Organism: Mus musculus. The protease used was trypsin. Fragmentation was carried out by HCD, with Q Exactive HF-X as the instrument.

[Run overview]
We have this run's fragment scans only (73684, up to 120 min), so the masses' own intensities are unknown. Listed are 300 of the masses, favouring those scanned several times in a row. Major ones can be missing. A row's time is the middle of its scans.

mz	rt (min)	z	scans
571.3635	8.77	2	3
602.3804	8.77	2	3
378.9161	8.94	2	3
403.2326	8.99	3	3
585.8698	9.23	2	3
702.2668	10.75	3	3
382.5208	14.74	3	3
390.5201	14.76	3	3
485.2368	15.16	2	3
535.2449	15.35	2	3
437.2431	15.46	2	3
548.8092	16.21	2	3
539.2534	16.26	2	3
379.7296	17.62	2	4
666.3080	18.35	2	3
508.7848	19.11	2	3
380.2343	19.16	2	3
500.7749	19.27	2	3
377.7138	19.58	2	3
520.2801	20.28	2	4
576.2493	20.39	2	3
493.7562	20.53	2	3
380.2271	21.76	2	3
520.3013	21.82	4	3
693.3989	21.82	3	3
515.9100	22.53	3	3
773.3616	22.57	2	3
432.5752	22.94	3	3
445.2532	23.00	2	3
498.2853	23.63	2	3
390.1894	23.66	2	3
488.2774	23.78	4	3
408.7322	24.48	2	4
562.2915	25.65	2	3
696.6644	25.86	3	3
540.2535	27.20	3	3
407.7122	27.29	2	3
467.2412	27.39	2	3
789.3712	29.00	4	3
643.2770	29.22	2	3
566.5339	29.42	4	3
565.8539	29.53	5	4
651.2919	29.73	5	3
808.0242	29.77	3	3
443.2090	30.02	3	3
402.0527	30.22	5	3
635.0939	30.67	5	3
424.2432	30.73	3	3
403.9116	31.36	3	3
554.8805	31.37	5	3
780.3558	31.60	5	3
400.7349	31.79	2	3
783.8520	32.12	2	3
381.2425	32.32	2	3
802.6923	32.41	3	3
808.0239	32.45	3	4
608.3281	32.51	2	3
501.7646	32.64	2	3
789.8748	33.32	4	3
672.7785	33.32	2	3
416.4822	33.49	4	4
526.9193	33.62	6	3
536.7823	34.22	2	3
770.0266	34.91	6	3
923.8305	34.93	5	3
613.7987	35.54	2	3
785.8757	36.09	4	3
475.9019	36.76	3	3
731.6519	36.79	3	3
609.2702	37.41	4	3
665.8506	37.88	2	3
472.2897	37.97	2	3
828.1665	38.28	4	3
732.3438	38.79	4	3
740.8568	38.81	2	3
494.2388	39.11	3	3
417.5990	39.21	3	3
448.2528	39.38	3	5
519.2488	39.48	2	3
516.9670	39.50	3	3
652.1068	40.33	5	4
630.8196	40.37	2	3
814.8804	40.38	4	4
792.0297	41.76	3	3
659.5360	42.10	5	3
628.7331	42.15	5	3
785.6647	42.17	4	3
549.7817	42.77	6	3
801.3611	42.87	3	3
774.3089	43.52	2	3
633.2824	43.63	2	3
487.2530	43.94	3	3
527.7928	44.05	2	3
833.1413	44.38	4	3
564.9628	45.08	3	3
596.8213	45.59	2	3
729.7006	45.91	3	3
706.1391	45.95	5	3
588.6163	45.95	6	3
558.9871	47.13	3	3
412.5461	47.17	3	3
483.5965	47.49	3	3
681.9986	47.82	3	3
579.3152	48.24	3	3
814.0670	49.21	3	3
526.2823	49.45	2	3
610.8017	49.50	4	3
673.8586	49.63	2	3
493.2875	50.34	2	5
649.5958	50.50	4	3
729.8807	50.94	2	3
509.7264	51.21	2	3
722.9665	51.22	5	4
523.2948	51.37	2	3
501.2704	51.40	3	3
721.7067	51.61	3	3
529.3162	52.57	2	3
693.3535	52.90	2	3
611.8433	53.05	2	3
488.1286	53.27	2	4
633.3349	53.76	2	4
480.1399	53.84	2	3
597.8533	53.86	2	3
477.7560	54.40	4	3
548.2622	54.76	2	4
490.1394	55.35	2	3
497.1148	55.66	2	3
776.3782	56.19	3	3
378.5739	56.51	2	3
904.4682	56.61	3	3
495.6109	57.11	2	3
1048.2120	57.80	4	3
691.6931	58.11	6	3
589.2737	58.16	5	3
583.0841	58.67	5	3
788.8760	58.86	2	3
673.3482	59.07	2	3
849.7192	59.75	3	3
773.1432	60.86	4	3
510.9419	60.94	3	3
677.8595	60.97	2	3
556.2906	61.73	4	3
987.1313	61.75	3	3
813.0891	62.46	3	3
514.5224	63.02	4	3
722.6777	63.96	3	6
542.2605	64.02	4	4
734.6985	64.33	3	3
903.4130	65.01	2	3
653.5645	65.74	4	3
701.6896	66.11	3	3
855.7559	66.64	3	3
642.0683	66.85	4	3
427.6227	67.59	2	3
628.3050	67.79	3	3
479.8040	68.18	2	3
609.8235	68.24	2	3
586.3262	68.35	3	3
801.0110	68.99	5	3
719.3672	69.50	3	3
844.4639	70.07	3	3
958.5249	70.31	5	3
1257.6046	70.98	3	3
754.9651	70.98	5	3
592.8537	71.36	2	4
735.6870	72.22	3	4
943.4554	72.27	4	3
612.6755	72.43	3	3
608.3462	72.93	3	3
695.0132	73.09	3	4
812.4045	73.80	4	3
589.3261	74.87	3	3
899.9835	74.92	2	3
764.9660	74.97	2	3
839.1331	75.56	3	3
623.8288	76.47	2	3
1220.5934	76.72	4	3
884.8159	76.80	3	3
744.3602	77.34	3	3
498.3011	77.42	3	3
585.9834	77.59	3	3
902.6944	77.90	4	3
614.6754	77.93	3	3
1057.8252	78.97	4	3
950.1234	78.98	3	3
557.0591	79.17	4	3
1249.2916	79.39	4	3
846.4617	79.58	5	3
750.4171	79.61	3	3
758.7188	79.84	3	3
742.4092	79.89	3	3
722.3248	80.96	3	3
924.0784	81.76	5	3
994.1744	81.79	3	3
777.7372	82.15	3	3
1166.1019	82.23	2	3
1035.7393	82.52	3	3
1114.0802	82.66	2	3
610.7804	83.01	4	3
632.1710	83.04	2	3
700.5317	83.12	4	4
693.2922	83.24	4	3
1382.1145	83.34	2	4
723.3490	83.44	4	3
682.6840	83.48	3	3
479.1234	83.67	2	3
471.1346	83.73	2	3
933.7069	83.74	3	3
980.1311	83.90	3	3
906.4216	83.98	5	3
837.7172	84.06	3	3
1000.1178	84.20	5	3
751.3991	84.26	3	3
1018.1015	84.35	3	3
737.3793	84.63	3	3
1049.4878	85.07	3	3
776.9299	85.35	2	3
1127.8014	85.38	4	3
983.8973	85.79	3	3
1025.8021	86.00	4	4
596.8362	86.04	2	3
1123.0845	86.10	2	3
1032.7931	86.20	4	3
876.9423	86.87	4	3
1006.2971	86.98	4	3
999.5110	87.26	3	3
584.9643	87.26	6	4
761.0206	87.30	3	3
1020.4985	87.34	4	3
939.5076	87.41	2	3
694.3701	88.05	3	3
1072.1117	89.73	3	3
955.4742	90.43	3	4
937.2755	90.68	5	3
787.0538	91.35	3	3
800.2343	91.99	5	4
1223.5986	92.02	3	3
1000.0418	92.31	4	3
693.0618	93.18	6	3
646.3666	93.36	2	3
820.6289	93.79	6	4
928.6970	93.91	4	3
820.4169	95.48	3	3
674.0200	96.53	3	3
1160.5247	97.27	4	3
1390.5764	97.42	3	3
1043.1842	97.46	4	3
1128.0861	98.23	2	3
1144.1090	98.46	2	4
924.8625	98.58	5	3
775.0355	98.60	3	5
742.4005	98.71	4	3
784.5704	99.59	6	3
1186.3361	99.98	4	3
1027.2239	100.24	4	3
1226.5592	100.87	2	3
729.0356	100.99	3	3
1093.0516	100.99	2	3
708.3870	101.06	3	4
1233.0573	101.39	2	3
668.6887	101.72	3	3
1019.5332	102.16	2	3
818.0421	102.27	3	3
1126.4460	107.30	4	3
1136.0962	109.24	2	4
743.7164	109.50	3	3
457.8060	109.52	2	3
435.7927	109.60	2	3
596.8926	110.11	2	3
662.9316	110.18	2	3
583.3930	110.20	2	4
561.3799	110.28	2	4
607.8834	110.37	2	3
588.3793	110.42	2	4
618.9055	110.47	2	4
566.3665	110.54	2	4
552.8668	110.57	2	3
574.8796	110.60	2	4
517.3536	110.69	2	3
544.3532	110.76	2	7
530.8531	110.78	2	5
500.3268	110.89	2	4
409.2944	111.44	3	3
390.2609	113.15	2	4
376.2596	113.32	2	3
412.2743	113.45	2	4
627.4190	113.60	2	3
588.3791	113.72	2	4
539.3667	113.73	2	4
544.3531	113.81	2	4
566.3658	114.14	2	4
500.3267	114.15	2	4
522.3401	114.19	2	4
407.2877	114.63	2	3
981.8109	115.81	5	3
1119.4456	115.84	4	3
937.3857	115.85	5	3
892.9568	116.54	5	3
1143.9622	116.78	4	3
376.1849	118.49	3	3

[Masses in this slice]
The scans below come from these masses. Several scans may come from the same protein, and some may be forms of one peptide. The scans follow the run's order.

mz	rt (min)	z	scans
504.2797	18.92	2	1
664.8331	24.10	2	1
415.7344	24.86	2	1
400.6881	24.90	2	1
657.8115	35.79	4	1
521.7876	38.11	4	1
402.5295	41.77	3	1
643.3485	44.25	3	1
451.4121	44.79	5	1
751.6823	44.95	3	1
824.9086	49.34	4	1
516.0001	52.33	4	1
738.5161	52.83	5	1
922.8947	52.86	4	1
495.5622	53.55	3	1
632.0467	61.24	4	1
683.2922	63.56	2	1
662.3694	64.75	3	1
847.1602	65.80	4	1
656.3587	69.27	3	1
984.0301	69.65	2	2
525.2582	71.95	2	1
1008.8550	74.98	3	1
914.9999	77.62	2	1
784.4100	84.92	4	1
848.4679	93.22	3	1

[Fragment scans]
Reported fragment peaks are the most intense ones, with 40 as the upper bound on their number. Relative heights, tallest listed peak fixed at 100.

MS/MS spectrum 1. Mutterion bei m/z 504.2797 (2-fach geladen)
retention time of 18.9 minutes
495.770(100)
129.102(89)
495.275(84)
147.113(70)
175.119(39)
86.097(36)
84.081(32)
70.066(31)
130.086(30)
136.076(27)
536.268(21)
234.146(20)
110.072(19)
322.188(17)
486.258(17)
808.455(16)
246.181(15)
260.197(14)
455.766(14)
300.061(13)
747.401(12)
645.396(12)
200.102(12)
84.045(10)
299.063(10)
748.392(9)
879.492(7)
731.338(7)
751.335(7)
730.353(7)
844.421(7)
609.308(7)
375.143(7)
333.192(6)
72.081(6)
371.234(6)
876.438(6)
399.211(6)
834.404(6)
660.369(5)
Suggested sequence: QAYKEQIK
Estimated probability: 0.99
Identified fragments: 495.770 = p-NH3++, 129.102 = y_1-H2O, 495.275 = p-H2O++, 147.113 = y_1, 86.097 = immonium L/I, 84.081 = immonium K-NH3, 130.086 = y_1-NH3, 136.076 = immonium Y, 808.455 = y_6, 260.197 = y_2, 645.396 = y_5, 200.102 = b_2, 84.045 = immonium E-H2O, 879.492 = y_7, 731.338 = b_6-NH3, 730.353 = b_6-H2O, 844.421 = b_7-NH3, 371.234 = y_3-NH3

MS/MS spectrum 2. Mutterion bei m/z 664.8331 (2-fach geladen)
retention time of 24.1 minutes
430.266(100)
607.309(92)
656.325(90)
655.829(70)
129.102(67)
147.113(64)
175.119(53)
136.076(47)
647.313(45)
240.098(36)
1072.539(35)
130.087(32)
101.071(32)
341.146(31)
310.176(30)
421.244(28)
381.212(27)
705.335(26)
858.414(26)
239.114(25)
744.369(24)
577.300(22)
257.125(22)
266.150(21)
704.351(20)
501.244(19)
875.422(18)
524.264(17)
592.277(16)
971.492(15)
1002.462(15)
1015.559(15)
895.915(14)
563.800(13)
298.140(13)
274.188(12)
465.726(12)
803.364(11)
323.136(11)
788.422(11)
Suggested sequence: QQTLNHPEAYK
Estimated probability: 0.99
Identified fragments: 607.309 = y_5, 656.325 = p-NH3++, 655.829 = p-H2O++, 129.102 = y_1-H2O, 147.113 = y_1, 136.076 = immonium Y, 240.098 = b_2-NH3, 1072.539 = y_9, 130.087 = y_1-NH3, 101.071 = a_1, 341.146 = b_3-NH3, 310.176 = y_2, 381.212 = y_3, 705.335 = b_6-NH3, 858.414 = y_7, 239.114 = b_2-H2O, 744.369 = y_6, 257.125 = b_2, 704.351 = b_6-H2O, 501.244 = b_9-H2O++, 971.492 = y_8, 1002.462 = b_9-NH3, 298.140 = PEA internal, 465.726 = b_8-H2O++

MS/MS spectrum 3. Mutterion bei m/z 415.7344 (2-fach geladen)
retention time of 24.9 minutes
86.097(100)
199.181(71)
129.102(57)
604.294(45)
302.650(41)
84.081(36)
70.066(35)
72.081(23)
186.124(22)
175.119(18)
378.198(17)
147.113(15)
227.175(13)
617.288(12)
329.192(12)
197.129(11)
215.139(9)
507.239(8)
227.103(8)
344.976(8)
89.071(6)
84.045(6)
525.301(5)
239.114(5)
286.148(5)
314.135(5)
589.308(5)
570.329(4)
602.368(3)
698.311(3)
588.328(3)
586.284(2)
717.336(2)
Suggested sequence: LIPESSGK
Estimated probability: 0.80
Close rivals: something else (0.20)
Identified fragments: 86.097 = immonium L/I, 199.181 = a_2, 129.102 = y_1-H2O, 604.294 = y_6, 302.650 = y_6++, 84.081 = immonium K-NH3, 70.066 = immonium P, 186.124 = y_2-H2O, 378.198 = y_4, 147.113 = y_1, 227.175 = b_2, 507.239 = y_5, 227.103 = PE internal, 84.045 = immonium E-H2O, 314.135 = PES internal, 586.284 = y_6-H2O

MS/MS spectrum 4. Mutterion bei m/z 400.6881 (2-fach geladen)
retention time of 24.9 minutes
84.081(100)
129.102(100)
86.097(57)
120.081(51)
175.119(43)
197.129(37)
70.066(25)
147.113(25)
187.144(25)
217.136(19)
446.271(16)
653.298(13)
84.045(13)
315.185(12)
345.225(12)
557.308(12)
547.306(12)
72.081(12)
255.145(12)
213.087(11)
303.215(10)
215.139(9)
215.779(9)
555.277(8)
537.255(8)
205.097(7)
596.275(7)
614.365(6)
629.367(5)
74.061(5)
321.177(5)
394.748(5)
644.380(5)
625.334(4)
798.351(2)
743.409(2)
Suggested sequence: FGGSYGGR
Estimated probability: 0.50
Close rivals: something else (0.50)
Identified fragments: 120.081 = immonium F, 175.119 = y_1, 653.298 = y_7, 205.097 = b_2, 596.275 = y_6

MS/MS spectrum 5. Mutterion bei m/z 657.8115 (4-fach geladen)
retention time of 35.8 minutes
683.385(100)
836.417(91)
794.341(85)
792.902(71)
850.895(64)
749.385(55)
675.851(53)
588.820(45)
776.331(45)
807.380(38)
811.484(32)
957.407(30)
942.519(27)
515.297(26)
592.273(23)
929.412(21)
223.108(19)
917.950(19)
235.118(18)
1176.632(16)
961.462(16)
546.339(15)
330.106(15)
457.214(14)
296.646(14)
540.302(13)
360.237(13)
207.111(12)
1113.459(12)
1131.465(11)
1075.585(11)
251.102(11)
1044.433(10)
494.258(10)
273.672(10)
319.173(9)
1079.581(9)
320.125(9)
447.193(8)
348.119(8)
Suggested sequence: GRENYSSYSSFSSPHMKPAPVGSR
Estimated probability: 0.99
Identified fragments: 683.385 = y_7, 836.417 = y_16++, 794.341 = b_7, 792.902 = y_15++, 749.385 = y_14++, 675.851 = y_13++, 588.820 = y_11++, 776.331 = b_7-H2O, 811.484 = y_8, 957.407 = b_8, 942.519 = y_9, 515.297 = y_5, 929.412 = a_8, 223.108 = YS-CO internal, 917.950 = y_17++, 235.118 = PH internal, 1176.632 = y_11, 961.462 = y_18++, 457.214 = b_4, 1113.459 = b_10-H2O, 1131.465 = b_10, 251.102 = YS internal, 1044.433 = b_9, 494.258 = PHMK internal, 319.173 = y_3, 1079.581 = y_10

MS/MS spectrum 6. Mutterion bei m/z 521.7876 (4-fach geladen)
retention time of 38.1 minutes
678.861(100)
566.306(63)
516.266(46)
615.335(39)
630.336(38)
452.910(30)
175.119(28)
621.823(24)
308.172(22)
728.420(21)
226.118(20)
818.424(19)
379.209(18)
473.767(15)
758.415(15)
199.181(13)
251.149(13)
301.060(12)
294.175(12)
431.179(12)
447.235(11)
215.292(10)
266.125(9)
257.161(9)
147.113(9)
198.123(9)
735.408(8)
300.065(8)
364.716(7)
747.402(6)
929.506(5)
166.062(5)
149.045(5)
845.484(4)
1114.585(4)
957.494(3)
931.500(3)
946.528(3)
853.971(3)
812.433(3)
Suggested sequence: IHQHVLPQGQGMLSGIGRR
Estimated probability: 0.99
Identified fragments: 678.861 = y_13++, 566.306 = y_11++, 516.266 = b_4, 615.335 = b_5, 630.336 = y_12++, 452.910 = y_13+++, 175.119 = y_1, 621.823 = y_12-NH3++, 308.172 = b_5++, 728.420 = b_6, 226.118 = PQ internal, 379.209 = b_3, 473.767 = y_9++, 251.149 = b_2, 266.125 = HQ internal, 198.123 = PQ-CO internal, 735.408 = y_14++, 364.716 = b_6++, 929.506 = y_9-NH3, 1114.585 = y_11-NH3, 946.528 = y_9

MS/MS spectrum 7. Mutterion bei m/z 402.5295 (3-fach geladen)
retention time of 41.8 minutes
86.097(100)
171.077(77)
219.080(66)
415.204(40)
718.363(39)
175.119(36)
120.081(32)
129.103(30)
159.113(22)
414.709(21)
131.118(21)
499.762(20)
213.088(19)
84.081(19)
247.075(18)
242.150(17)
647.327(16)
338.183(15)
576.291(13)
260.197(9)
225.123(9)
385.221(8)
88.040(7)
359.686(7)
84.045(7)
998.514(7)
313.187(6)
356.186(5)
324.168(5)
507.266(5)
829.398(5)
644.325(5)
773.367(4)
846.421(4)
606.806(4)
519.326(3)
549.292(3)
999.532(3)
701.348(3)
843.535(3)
Suggested sequence: DMLQAATHYR
Estimated probability: 0.99
Identified fragments: 86.097 = immonium L/I, 219.080 = a_2, 415.204 = y_7-NH3++, 718.363 = y_6, 175.119 = y_1, 414.709 = y_7-H2O++, 247.075 = b_2, 242.150 = LQ internal, 647.327 = y_5, 338.183 = y_2, 576.291 = y_4, 88.040 = a_1, 359.686 = y_6++, 84.045 = immonium Q-NH3, 313.187 = LQA internal, 324.168 = y_5++, 829.398 = y_7-NH3, 846.421 = y_7
Probable second peptide in the scan: LSVPDVPKEHFGQR/4 at m/z 402.97, with 507.266 = y_4, 644.325 = y_5, 773.367 = y_6, 998.514 = y_8

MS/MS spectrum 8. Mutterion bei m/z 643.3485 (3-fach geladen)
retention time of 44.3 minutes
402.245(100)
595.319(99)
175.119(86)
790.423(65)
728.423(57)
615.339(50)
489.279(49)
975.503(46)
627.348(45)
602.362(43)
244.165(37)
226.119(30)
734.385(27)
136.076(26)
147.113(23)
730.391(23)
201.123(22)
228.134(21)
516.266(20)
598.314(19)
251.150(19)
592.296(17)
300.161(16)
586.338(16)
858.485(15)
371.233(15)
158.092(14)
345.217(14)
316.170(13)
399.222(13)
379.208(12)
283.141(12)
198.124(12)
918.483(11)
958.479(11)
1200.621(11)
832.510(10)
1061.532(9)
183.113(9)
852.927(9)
Against scan 6, the neutral mass is about 156.10 Da lighter. Shared peaks include scan 6's b_2, b_3, b_4, b_5, b_6 and y_1. Shifted by that mass: scan 6's y_9 to 790.423 (y_8 here).
Suggested sequence: IHQHVLPQGQGMLSGIGR
Estimated probability: 0.99
Identified fragments: 402.245 = y_4, 175.119 = y_1, 790.423 = y_8, 728.423 = b_6, 615.339 = b_5, 489.279 = y_5, 975.503 = y_10, 602.362 = y_6, 226.119 = PQ internal, 201.123 = LS internal, 228.134 = GIG internal, 516.266 = b_4, 598.314 = b_11++, 251.150 = b_2, 592.296 = y_12-NH3++, 158.092 = y_1-NH3, 379.208 = b_3, 283.141 = PQG internal, 198.124 = PQ-CO internal, 918.483 = y_9, 958.479 = y_10-NH3, 1200.621 = y_12, 183.113 = LS-H2O internal

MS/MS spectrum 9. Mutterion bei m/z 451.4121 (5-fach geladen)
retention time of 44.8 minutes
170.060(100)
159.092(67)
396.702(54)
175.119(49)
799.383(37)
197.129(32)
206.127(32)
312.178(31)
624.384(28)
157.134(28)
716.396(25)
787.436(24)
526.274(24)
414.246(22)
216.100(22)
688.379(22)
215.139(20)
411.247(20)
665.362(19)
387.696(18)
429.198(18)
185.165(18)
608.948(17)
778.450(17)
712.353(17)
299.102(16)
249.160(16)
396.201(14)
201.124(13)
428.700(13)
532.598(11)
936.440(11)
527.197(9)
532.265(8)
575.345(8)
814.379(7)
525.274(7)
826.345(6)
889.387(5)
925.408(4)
Suggested sequence: WELDDSSEKQVHSWDVHR
Estimated probability: 0.99
Identified fragments: 159.092 = immonium W, 175.119 = y_1, 799.383 = y_6, 206.127 = y_3++, 312.178 = y_2, 526.274 = y_4, 411.247 = y_3, 608.948 = y_15+++, 712.353 = y_5, 532.598 = y_13+++ isotope, 936.440 = y_7, 532.265 = y_13+++

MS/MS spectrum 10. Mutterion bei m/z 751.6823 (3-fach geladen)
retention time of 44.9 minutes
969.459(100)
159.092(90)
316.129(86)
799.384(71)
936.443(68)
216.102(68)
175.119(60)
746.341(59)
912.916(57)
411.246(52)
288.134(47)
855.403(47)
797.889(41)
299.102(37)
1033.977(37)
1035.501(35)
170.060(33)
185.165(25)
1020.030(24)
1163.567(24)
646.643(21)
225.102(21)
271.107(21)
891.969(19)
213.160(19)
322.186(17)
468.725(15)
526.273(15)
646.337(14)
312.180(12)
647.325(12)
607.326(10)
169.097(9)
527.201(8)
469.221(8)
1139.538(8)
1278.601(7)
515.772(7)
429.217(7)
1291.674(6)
The same neutral mass as scan 9, at another charge and at about the same time. The peaks in common include that scan's y_1, y_2, y_3, y_4, y_6 and y_7.
Suggested sequence: WELDDSSEKQVHSWDVHR
Estimated probability: 0.99
Identified fragments: 969.459 = y_16++, 159.092 = immonium W, 316.129 = b_2, 799.384 = y_6, 936.443 = y_7, 175.119 = y_1, 912.916 = y_15++, 411.246 = y_3, 288.134 = a_2, 855.403 = y_14++, 797.889 = y_13++, 1033.977 = y_17++, 1163.567 = y_9, 646.643 = y_16+++, 468.725 = y_7++, 526.273 = y_4, 646.337 = y_10++, 312.180 = y_2, 429.217 = b_3, 1291.674 = y_10

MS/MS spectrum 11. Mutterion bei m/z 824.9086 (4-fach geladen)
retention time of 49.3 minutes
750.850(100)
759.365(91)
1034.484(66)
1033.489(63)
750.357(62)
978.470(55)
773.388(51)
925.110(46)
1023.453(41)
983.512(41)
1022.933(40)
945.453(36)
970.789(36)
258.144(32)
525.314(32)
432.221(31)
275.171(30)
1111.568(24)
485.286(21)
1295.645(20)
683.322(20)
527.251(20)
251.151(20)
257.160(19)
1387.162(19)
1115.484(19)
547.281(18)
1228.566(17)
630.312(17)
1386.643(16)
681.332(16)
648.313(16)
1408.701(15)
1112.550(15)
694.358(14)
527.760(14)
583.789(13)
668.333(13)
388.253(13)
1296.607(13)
Suggested sequence: FRTFEEKDIELHLESSSHQETLDHIQK
Estimated probability: 0.90
Identified fragments: 773.388 = b_12++, 983.512 = y_8, 258.144 = y_2-NH3, 525.314 = y_4, 275.171 = y_2, 1111.568 = y_9, 527.251 = b_8++, 257.160 = y_2-H2O, 547.281 = y_9-H2O++, 630.312 = y_16+++, 1386.643 = b_23++, 681.332 = b_5, 648.313 = b_10++, 1408.701 = b_11, 583.789 = b_9++, 668.333 = y_11++, 388.253 = y_3

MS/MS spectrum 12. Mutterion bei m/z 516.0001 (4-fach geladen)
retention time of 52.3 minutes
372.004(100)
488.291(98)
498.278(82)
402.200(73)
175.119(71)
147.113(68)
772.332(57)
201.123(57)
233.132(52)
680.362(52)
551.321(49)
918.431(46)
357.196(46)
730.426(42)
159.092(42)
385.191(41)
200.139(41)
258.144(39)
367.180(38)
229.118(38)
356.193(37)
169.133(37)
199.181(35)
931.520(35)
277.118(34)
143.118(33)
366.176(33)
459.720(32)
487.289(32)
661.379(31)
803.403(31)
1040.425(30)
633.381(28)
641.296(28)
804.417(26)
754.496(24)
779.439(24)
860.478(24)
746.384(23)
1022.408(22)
Suggested sequence: SSDQERYSSLEVEYLQK
Estimated probability: 0.90
Identified fragments: 147.113 = y_1, 680.362 = y_5, 551.321 = y_4, 258.144 = y_2-NH3, 1040.425 = b_9, 779.439 = y_6, 1022.408 = b_9-H2O

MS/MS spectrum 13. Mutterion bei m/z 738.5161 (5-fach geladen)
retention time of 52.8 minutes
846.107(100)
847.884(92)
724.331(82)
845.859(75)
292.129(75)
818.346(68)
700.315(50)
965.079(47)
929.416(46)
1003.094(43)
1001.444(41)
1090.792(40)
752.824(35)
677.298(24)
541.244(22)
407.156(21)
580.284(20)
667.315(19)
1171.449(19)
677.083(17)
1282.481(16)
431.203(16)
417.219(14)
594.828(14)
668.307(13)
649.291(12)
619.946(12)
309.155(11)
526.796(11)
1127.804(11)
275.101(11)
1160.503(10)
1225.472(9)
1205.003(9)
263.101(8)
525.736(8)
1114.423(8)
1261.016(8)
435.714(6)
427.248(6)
Suggested sequence: GAYQDFNGMDRDYGPGSYGGLDRDYGHGSYGGQR
Estimated probability: 0.90
Identified fragments: 847.884 = y_16++, 724.331 = y_7, 292.129 = b_3, 700.315 = y_20+++, 965.079 = y_27+++, 929.416 = y_17++, 1003.094 = y_28+++, 1001.444 = y_19++, 541.244 = y_10++, 407.156 = YQD internal, 580.284 = y_5, 667.315 = y_6, 431.203 = y_8++, 417.219 = y_4, 619.946 = y_17+++, 263.101 = DF internal

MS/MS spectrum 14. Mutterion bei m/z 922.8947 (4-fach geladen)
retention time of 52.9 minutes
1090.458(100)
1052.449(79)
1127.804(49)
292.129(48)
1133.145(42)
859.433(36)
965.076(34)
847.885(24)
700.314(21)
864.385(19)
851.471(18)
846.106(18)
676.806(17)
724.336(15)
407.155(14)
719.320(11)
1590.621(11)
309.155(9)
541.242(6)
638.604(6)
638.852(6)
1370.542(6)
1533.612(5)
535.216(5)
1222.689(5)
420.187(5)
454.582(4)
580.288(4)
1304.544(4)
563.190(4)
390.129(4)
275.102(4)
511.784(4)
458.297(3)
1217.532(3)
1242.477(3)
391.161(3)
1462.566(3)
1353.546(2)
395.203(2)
Same neutral mass as scan 13, at another charge and at about the same time. Recurring here: scan 13's b_3, y_5, y_7, y_10++, y_16++, y_20+++ and y_27+++.
Suggested sequence: GAYQDFNGMDRDYGPGSYGGLDRDYGHGSYGGQR
Estimated probability: 0.90
Identified fragments: 1090.458 = y_30+++, 292.129 = b_3, 1133.145 = y_31+++, 965.076 = y_27+++, 847.885 = y_16++, 700.314 = y_20+++, 676.806 = y_12++, 724.336 = y_7, 407.155 = YQD internal, 719.320 = y_21+++, 1590.621 = b_14, 541.242 = y_10++, 1370.542 = b_12, 1533.612 = b_13, 535.216 = b_5, 420.187 = b_4, 580.288 = y_5, 1304.544 = b_24++, 1217.532 = y_23++, 391.161 = QDF internal

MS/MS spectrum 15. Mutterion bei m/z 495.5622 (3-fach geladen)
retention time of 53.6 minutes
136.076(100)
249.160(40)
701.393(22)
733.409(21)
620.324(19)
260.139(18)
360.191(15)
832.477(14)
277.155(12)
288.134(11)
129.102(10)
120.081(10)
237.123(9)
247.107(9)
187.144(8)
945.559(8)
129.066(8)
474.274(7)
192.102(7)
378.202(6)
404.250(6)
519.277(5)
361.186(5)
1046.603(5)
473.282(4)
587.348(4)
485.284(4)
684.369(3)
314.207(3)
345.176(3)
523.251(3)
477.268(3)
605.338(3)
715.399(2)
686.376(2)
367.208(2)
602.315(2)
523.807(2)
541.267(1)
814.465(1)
Suggested sequence: no reliable match
Part of the spectrum fits: YLYTLVITDKEK/3 at m/z 495.94, with 277.155 = b_2, 404.250 = y_3, 519.277 = y_4, 541.267 = b_4, 620.324 = y_5, 733.409 = y_6, 832.477 = y_7, 945.559 = y_8, 1046.603 = y_9

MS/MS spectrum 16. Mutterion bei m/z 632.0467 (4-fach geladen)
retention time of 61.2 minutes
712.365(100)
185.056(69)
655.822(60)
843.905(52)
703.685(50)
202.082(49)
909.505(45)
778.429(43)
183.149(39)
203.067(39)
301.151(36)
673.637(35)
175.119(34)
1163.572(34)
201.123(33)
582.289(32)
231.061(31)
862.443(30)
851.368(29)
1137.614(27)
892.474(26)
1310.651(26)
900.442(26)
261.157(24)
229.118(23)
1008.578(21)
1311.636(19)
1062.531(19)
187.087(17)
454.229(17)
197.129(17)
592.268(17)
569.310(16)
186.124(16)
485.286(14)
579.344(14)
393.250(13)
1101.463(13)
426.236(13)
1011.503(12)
Suggested sequence: DDWSGSDGKDDPIEVSKDSVFVK
Estimated probability: 0.90
Identified fragments: 703.685 = y_20+++, 909.505 = y_8, 203.067 = a_2, 301.151 = DGK internal, 231.061 = b_2, 1137.614 = y_10, 892.474 = y_8-NH3, 1008.578 = y_9, 197.129 = y_3++, 569.310 = y_10++, 579.344 = y_5, 393.250 = y_3, 1011.503 = y_19++

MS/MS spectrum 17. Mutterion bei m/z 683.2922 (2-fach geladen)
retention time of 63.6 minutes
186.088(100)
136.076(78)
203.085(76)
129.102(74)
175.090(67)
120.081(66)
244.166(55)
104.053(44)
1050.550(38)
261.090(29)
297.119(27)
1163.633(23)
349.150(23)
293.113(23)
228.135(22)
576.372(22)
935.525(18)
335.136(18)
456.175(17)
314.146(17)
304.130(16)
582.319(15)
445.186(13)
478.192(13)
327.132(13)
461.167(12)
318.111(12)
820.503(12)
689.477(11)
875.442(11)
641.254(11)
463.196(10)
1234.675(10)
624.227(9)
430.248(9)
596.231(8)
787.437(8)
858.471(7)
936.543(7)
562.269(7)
Suggested sequence: ANYEYYVQGQM
Estimated probability: 0.99
Identified fragments: 186.088 = b_2, 136.076 = immonium Y, 104.053 = immonium M, 261.090 = y_2-NH3, 349.150 = b_3, 335.136 = y_3, 456.175 = YEY internal, 314.146 = QGQ internal, 445.186 = y_4-H2O, 478.192 = b_4, 461.167 = b_4-NH3, 318.111 = y_3-NH3, 641.254 = b_5, 463.196 = y_4, 624.227 = b_5-NH3, 562.269 = y_5

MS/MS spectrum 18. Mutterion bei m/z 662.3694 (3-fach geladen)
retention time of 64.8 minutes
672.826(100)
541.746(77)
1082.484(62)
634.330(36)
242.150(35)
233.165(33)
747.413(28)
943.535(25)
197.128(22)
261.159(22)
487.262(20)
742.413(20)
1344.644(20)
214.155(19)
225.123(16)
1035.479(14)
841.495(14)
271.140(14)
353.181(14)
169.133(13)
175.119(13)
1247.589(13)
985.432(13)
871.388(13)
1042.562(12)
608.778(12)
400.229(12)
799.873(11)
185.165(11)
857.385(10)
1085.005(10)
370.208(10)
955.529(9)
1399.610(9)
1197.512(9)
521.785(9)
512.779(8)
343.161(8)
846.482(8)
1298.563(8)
Suggested sequence: RGLSLGSAVNSPVLFSPAGR
Estimated probability: 0.99
Identified fragments: 634.330 = y_6, 747.413 = y_7, 943.535 = y_9, 487.262 = y_5, 742.413 = b_8, 841.495 = b_9, 175.119 = y_1, 1042.562 = b_11, 400.229 = y_4, 955.529 = b_10, 521.785 = b_11++, 512.779 = b_11-H2O++, 846.482 = y_8

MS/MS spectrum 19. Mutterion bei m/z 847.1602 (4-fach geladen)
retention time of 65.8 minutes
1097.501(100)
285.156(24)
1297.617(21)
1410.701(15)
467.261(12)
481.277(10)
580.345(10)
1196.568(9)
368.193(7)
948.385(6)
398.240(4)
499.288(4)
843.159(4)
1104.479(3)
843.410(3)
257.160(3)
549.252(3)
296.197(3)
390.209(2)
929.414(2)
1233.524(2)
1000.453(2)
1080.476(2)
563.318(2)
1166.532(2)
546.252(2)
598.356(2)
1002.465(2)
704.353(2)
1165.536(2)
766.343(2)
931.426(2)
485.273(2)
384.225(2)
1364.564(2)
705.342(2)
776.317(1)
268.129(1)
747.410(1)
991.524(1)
Suggested sequence: QQTLNHPEAYKIIEKDIMEGVTADDHMMK
Estimated probability: 0.60
Close rivals: something else (0.40)
Identified fragments: 948.385 = y_8, 1104.479 = y_10, 1233.524 = y_11, 1166.532 = b_10-NH3 isotope, 546.252 = y_4, 1002.465 = b_9-NH3, 704.353 = b_6-H2O, 1165.536 = b_10-NH3, 931.426 = b_8-NH3, 1364.564 = y_12
Probable second peptide in the scan: NAVITVPAYFNDSQR/2 at m/z 847.93, with 285.156 = b_3, 390.209 = y_3, 398.240 = b_4, 499.288 = b_5, 598.356 = b_6, 766.343 = y_6, 929.414 = y_7, 1000.453 = y_8, 1097.501 = y_9, 1196.568 = y_10, 1297.617 = y_11, 1410.701 = y_12

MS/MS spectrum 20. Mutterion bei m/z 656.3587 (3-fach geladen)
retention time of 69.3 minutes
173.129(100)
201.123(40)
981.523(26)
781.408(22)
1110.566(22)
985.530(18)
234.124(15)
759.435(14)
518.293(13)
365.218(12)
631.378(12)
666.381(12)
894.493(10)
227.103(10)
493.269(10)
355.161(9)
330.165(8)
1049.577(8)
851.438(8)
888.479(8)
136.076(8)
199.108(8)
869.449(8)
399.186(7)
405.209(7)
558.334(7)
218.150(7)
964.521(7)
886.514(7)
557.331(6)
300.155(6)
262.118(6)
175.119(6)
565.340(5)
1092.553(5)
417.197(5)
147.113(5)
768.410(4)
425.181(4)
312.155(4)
Suggested sequence: FLLHQETLPEQLLTER
Estimated probability: 0.99
Identified fragments: 985.530 = y_8, 759.435 = y_6, 518.293 = y_4, 631.378 = y_5, 493.269 = y_8++, 355.161 = PEQ internal, 851.438 = b_7-H2O, 888.479 = y_7, 869.449 = b_7, 405.209 = y_3, 964.521 = b_8-H2O, 175.119 = y_1, 768.410 = b_6
Probable second peptide in the scan: SLESLDTSLFAK/2 at m/z 655.84, with 147.113 = y_1, 201.123 = b_2, 218.150 = y_2, 330.165 = b_3, 365.218 = y_3, 417.197 = b_4, 666.381 = y_6, 781.408 = y_7, 894.493 = y_8, 981.523 = y_9, 1110.566 = y_10

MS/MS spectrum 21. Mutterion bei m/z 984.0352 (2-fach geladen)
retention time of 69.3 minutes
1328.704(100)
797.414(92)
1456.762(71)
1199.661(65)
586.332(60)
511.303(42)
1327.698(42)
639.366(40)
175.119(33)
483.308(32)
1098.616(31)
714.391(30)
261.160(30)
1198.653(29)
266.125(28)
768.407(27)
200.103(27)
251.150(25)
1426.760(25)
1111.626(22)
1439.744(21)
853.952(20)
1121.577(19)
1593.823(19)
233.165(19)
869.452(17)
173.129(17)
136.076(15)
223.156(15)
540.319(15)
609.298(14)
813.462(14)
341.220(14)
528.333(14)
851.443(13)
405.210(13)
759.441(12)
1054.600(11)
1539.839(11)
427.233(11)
Same neutral mass as scan 20, at another charge and at about the same time. The peaks in common include that scan's b_6, b_7, y_1, y_3 and y_6.
Suggested sequence: FLLHQETLPEQLLTER
Estimated probability: 0.98
Identified fragments: 1328.704 = y_11, 797.414 = y_13++, 1456.762 = y_12, 1199.661 = y_10, 511.303 = b_4, 639.366 = b_5, 175.119 = y_1, 483.308 = a_4, 1098.616 = y_9, 261.160 = b_2, 266.125 = HQ internal, 768.407 = b_6, 251.150 = LH internal, 1439.744 = y_12-NH3, 853.952 = y_14++, 1593.823 = y_13, 233.165 = a_2, 869.452 = b_7, 223.156 = LH-CO internal, 851.443 = b_7-H2O, 405.210 = y_3, 759.441 = y_6

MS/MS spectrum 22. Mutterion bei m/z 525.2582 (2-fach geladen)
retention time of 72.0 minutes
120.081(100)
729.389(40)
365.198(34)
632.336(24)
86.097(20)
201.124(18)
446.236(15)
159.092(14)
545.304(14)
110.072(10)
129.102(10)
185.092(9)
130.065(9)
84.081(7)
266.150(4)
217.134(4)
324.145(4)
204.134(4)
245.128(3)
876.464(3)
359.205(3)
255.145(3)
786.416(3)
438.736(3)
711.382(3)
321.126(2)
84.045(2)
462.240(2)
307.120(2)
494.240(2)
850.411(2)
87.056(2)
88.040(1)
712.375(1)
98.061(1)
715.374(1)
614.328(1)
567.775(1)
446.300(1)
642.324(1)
Suggested sequence: (ac)-MFPSVSSPR
Estimated probability: 0.99
Identified fragments: 120.081 = immonium F, 729.389 = y_7, 365.198 = y_7++, 632.336 = y_6, 446.236 = y_4, 545.304 = y_5, 185.092 = PS internal, 217.134 = FP-CO internal, 245.128 = FP internal, 876.464 = y_8, 359.205 = y_3, 255.145 = y_2-NH3, 438.736 = y_8++, 711.382 = y_7-H2O, 321.126 = b_2, 614.328 = y_6-H2O

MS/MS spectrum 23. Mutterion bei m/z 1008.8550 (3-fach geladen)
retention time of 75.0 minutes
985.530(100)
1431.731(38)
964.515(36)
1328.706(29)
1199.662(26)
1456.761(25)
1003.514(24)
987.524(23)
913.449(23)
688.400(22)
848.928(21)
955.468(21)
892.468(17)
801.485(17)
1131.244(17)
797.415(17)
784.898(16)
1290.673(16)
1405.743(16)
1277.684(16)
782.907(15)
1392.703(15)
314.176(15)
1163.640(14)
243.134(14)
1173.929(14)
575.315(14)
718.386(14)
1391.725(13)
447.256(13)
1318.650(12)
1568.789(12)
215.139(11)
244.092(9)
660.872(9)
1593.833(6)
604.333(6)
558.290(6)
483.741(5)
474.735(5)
Against scan 21, the neutral mass is about 1057.49 Da heavier. Recurring here: scan 21's y_10, y_11, y_12, y_13 and y_13++. Moved by the same mass: that scan's b_2 to 1318.650 (b_11 here), b_4 to 1568.789 (b_13 here).
Suggested sequence: IEAMAEQERFLLHQETLPEQLLTER
Estimated probability: 0.90
Identified fragments: 985.530 = y_8, 1431.731 = b_12, 1328.706 = y_11, 1199.662 = y_10, 1456.761 = y_12, 913.449 = b_15++, 848.928 = b_14++, 955.468 = b_16-NH3++, 797.415 = y_13++, 784.898 = b_13++, 1290.673 = y_21++, 314.176 = b_3, 243.134 = b_2, 1391.725 = y_23++, 1318.650 = b_11, 1568.789 = b_13, 215.139 = a_2, 1593.833 = y_13

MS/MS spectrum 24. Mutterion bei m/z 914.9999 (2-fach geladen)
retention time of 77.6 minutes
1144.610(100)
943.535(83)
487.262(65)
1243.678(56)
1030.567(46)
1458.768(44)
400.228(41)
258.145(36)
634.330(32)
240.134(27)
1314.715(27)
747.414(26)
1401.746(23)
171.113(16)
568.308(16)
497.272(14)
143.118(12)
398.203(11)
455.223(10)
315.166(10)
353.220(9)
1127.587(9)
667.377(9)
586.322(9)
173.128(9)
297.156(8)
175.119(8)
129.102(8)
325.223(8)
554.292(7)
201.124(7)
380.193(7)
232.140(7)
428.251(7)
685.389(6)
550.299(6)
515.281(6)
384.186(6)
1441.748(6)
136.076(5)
Relative to scan 18, the neutral mass is about 156.10 Da lighter. Recurring here: scan 18's y_1, y_4, y_5, y_6, y_7 and y_9. Shifted by that mass: that scan's b_8 to 586.322 (b_7 here), b_9 to 685.389 (b_8 here).
Suggested sequence: GLSLGSAVNSPVLFSPAGR
Estimated probability: 0.99
Identified fragments: 1144.610 = y_11, 943.535 = y_9, 487.262 = y_5, 1243.678 = y_12, 1030.567 = y_10, 1458.768 = y_15, 400.228 = y_4, 258.145 = b_3, 634.330 = y_6, 240.134 = b_3-H2O, 1314.715 = y_13, 747.414 = y_7, 1401.746 = y_14, 171.113 = b_2, 568.308 = b_7-H2O, 497.272 = b_6-H2O, 143.118 = a_2, 398.203 = VNSP internal, 315.166 = GSAV internal, 353.220 = b_4-H2O, 1127.587 = y_11-NH3, 667.377 = b_8-H2O, 586.322 = b_7, 173.128 = LS-CO internal, 175.119 = y_1, 201.124 = LS internal, 232.140 = y_2, 428.251 = b_5, 685.389 = b_8, 515.281 = b_6, 1441.748 = y_15-NH3

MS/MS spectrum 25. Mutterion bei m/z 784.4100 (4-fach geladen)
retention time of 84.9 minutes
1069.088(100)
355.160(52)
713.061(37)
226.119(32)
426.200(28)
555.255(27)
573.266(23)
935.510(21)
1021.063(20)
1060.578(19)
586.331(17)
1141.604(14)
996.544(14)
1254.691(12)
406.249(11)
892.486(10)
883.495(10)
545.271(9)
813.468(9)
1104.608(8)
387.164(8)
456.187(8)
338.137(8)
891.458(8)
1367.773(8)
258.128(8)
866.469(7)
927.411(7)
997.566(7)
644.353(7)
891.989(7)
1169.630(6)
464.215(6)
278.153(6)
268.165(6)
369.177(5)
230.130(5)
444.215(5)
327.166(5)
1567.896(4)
Suggested sequence: WAESVPQEAPGLSNTSLIILHQLEDKMK
Estimated probability: 0.99
Identified fragments: 1069.088 = y_19++, 355.160 = PQE internal, 713.061 = y_19+++, 226.119 = PQ internal, 426.200 = PQEA internal, 555.255 = b_5-H2O, 573.266 = b_5, 935.510 = y_16++, 1060.578 = y_19-NH3++, 1141.604 = y_9, 1254.691 = y_10, 406.249 = y_3, 892.486 = y_15++ isotope, 545.271 = a_5, 1104.608 = y_20++, 387.164 = b_3, 456.187 = b_4-H2O, 891.458 = y_7, 1367.773 = y_11, 258.128 = b_2, 927.411 = b_8, 891.989 = y_15++, 278.153 = y_2, 268.165 = PGL internal, 230.130 = a_2, 1567.896 = y_13

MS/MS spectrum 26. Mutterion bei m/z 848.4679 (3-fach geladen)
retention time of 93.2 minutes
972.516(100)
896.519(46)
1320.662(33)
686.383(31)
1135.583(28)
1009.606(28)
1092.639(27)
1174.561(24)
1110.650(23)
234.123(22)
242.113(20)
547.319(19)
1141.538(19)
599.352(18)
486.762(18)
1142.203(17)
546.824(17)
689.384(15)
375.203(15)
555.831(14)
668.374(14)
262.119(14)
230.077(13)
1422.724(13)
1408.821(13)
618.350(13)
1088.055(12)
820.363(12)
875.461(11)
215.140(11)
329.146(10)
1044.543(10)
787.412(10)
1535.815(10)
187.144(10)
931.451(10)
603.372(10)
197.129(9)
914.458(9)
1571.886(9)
Suggested sequence: RSELLSPLLTLGQYPWAASLAEK
Estimated probability: 0.99
Identified fragments: 972.516 = y_9, 896.519 = b_8, 1320.662 = y_12, 686.383 = b_6, 1135.583 = y_10, 1009.606 = b_9, 1092.639 = b_10-H2O, 1110.650 = b_10, 599.352 = b_5, 486.762 = y_9++, 546.824 = b_10-H2O++, 689.384 = y_7, 555.831 = b_10++, 668.374 = b_6-H2O, 1408.821 = b_13, 618.350 = y_6, 875.461 = y_8, 215.140 = LT internal, 187.144 = LT-CO internal, 603.372 = b_11-H2O++, 197.129 = LT-H2O internal, 1571.886 = b_14

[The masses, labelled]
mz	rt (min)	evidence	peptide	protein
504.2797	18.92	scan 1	QAYKEQIK	Znf326
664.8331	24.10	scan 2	QQTLNHPEAYK	Znf326
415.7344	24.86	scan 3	LIPESSGK (uncertain)	Nup133, if the peptide is right
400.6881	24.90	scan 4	FGGSYGGR (only a guess)	Znf326, if the peptide is right
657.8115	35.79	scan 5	GRENYSSYSSFSSPHMKPAPVGSR	Znf326
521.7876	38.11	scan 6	IHQHVLPQGQGMLSGIGRR	Nup133
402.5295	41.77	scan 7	DMLQAATHYR	Nup133
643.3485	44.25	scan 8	IHQHVLPQGQGMLSGIGR	Nup133
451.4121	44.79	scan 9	WELDDSSEKQVHSWDVHR	Nup133
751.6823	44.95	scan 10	WELDDSSEKQVHSWDVHR	Nup133
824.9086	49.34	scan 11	FRTFEEKDIELHLESSSHQETLDHIQK	Znf326
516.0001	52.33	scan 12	SSDQERYSSLEVEYLQK	Nup133
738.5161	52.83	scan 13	GAYQDFNGMDRDYGPGSYGGLDRDYGHGSYGGQR	Znf326
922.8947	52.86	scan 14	GAYQDFNGMDRDYGPGSYGGLDRDYGHGSYGGQR	Znf326
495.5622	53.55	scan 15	no label	-
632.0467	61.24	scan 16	DDWSGSDGKDDPIEVSKDSVFVK	Nup133
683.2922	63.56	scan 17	ANYEYYVQGQM	Nup133
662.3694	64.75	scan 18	RGLSLGSAVNSPVLFSPAGR	Nup133
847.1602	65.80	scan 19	QQTLNHPEAYKIIEKDIMEGVTADDHMMK (uncertain)	Znf326, if the peptide is right
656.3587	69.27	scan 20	FLLHQETLPEQLLTER	Nup133
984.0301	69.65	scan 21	FLLHQETLPEQLLTER	Nup133
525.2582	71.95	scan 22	(ac)-MFPSVSSPR	Nup133
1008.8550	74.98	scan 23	IEAMAEQERFLLHQETLPEQLLTER	Nup133
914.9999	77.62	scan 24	GLSLGSAVNSPVLFSPAGR	Nup133
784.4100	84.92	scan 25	WAESVPQEAPGLSNTSLIILHQLEDKMK	Nup133
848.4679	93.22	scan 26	RSELLSPLLTLGQYPWAASLAEK	Nup133

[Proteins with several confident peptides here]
- Scans 1, 2, 5, 11, 13 and 14: 5 peptides of DBIRD complex subunit ZNF326 (Znf326, O88291). These scans cover residues 14-47, 150-173, 319-345, 373-383 and 435-442 of its 580 residues. Scans 4 and 19 may belong here too.
- Scans 6, 7, 8, 9, 10, 12, 16, 17, 18, 20, 21, 22, 23, 24, 25 and 26: 14 peptides of Nuclear pore complex protein Nup133 (Nup133, Q8R0G9). These scans cover residues 1-9, 34-53, 239-257, 296-313, 578-605, 733-742, 825-864, 991-1015, 1080-1102 and 1145-1155 of its 1155 residues. Scan 3 may belong here too.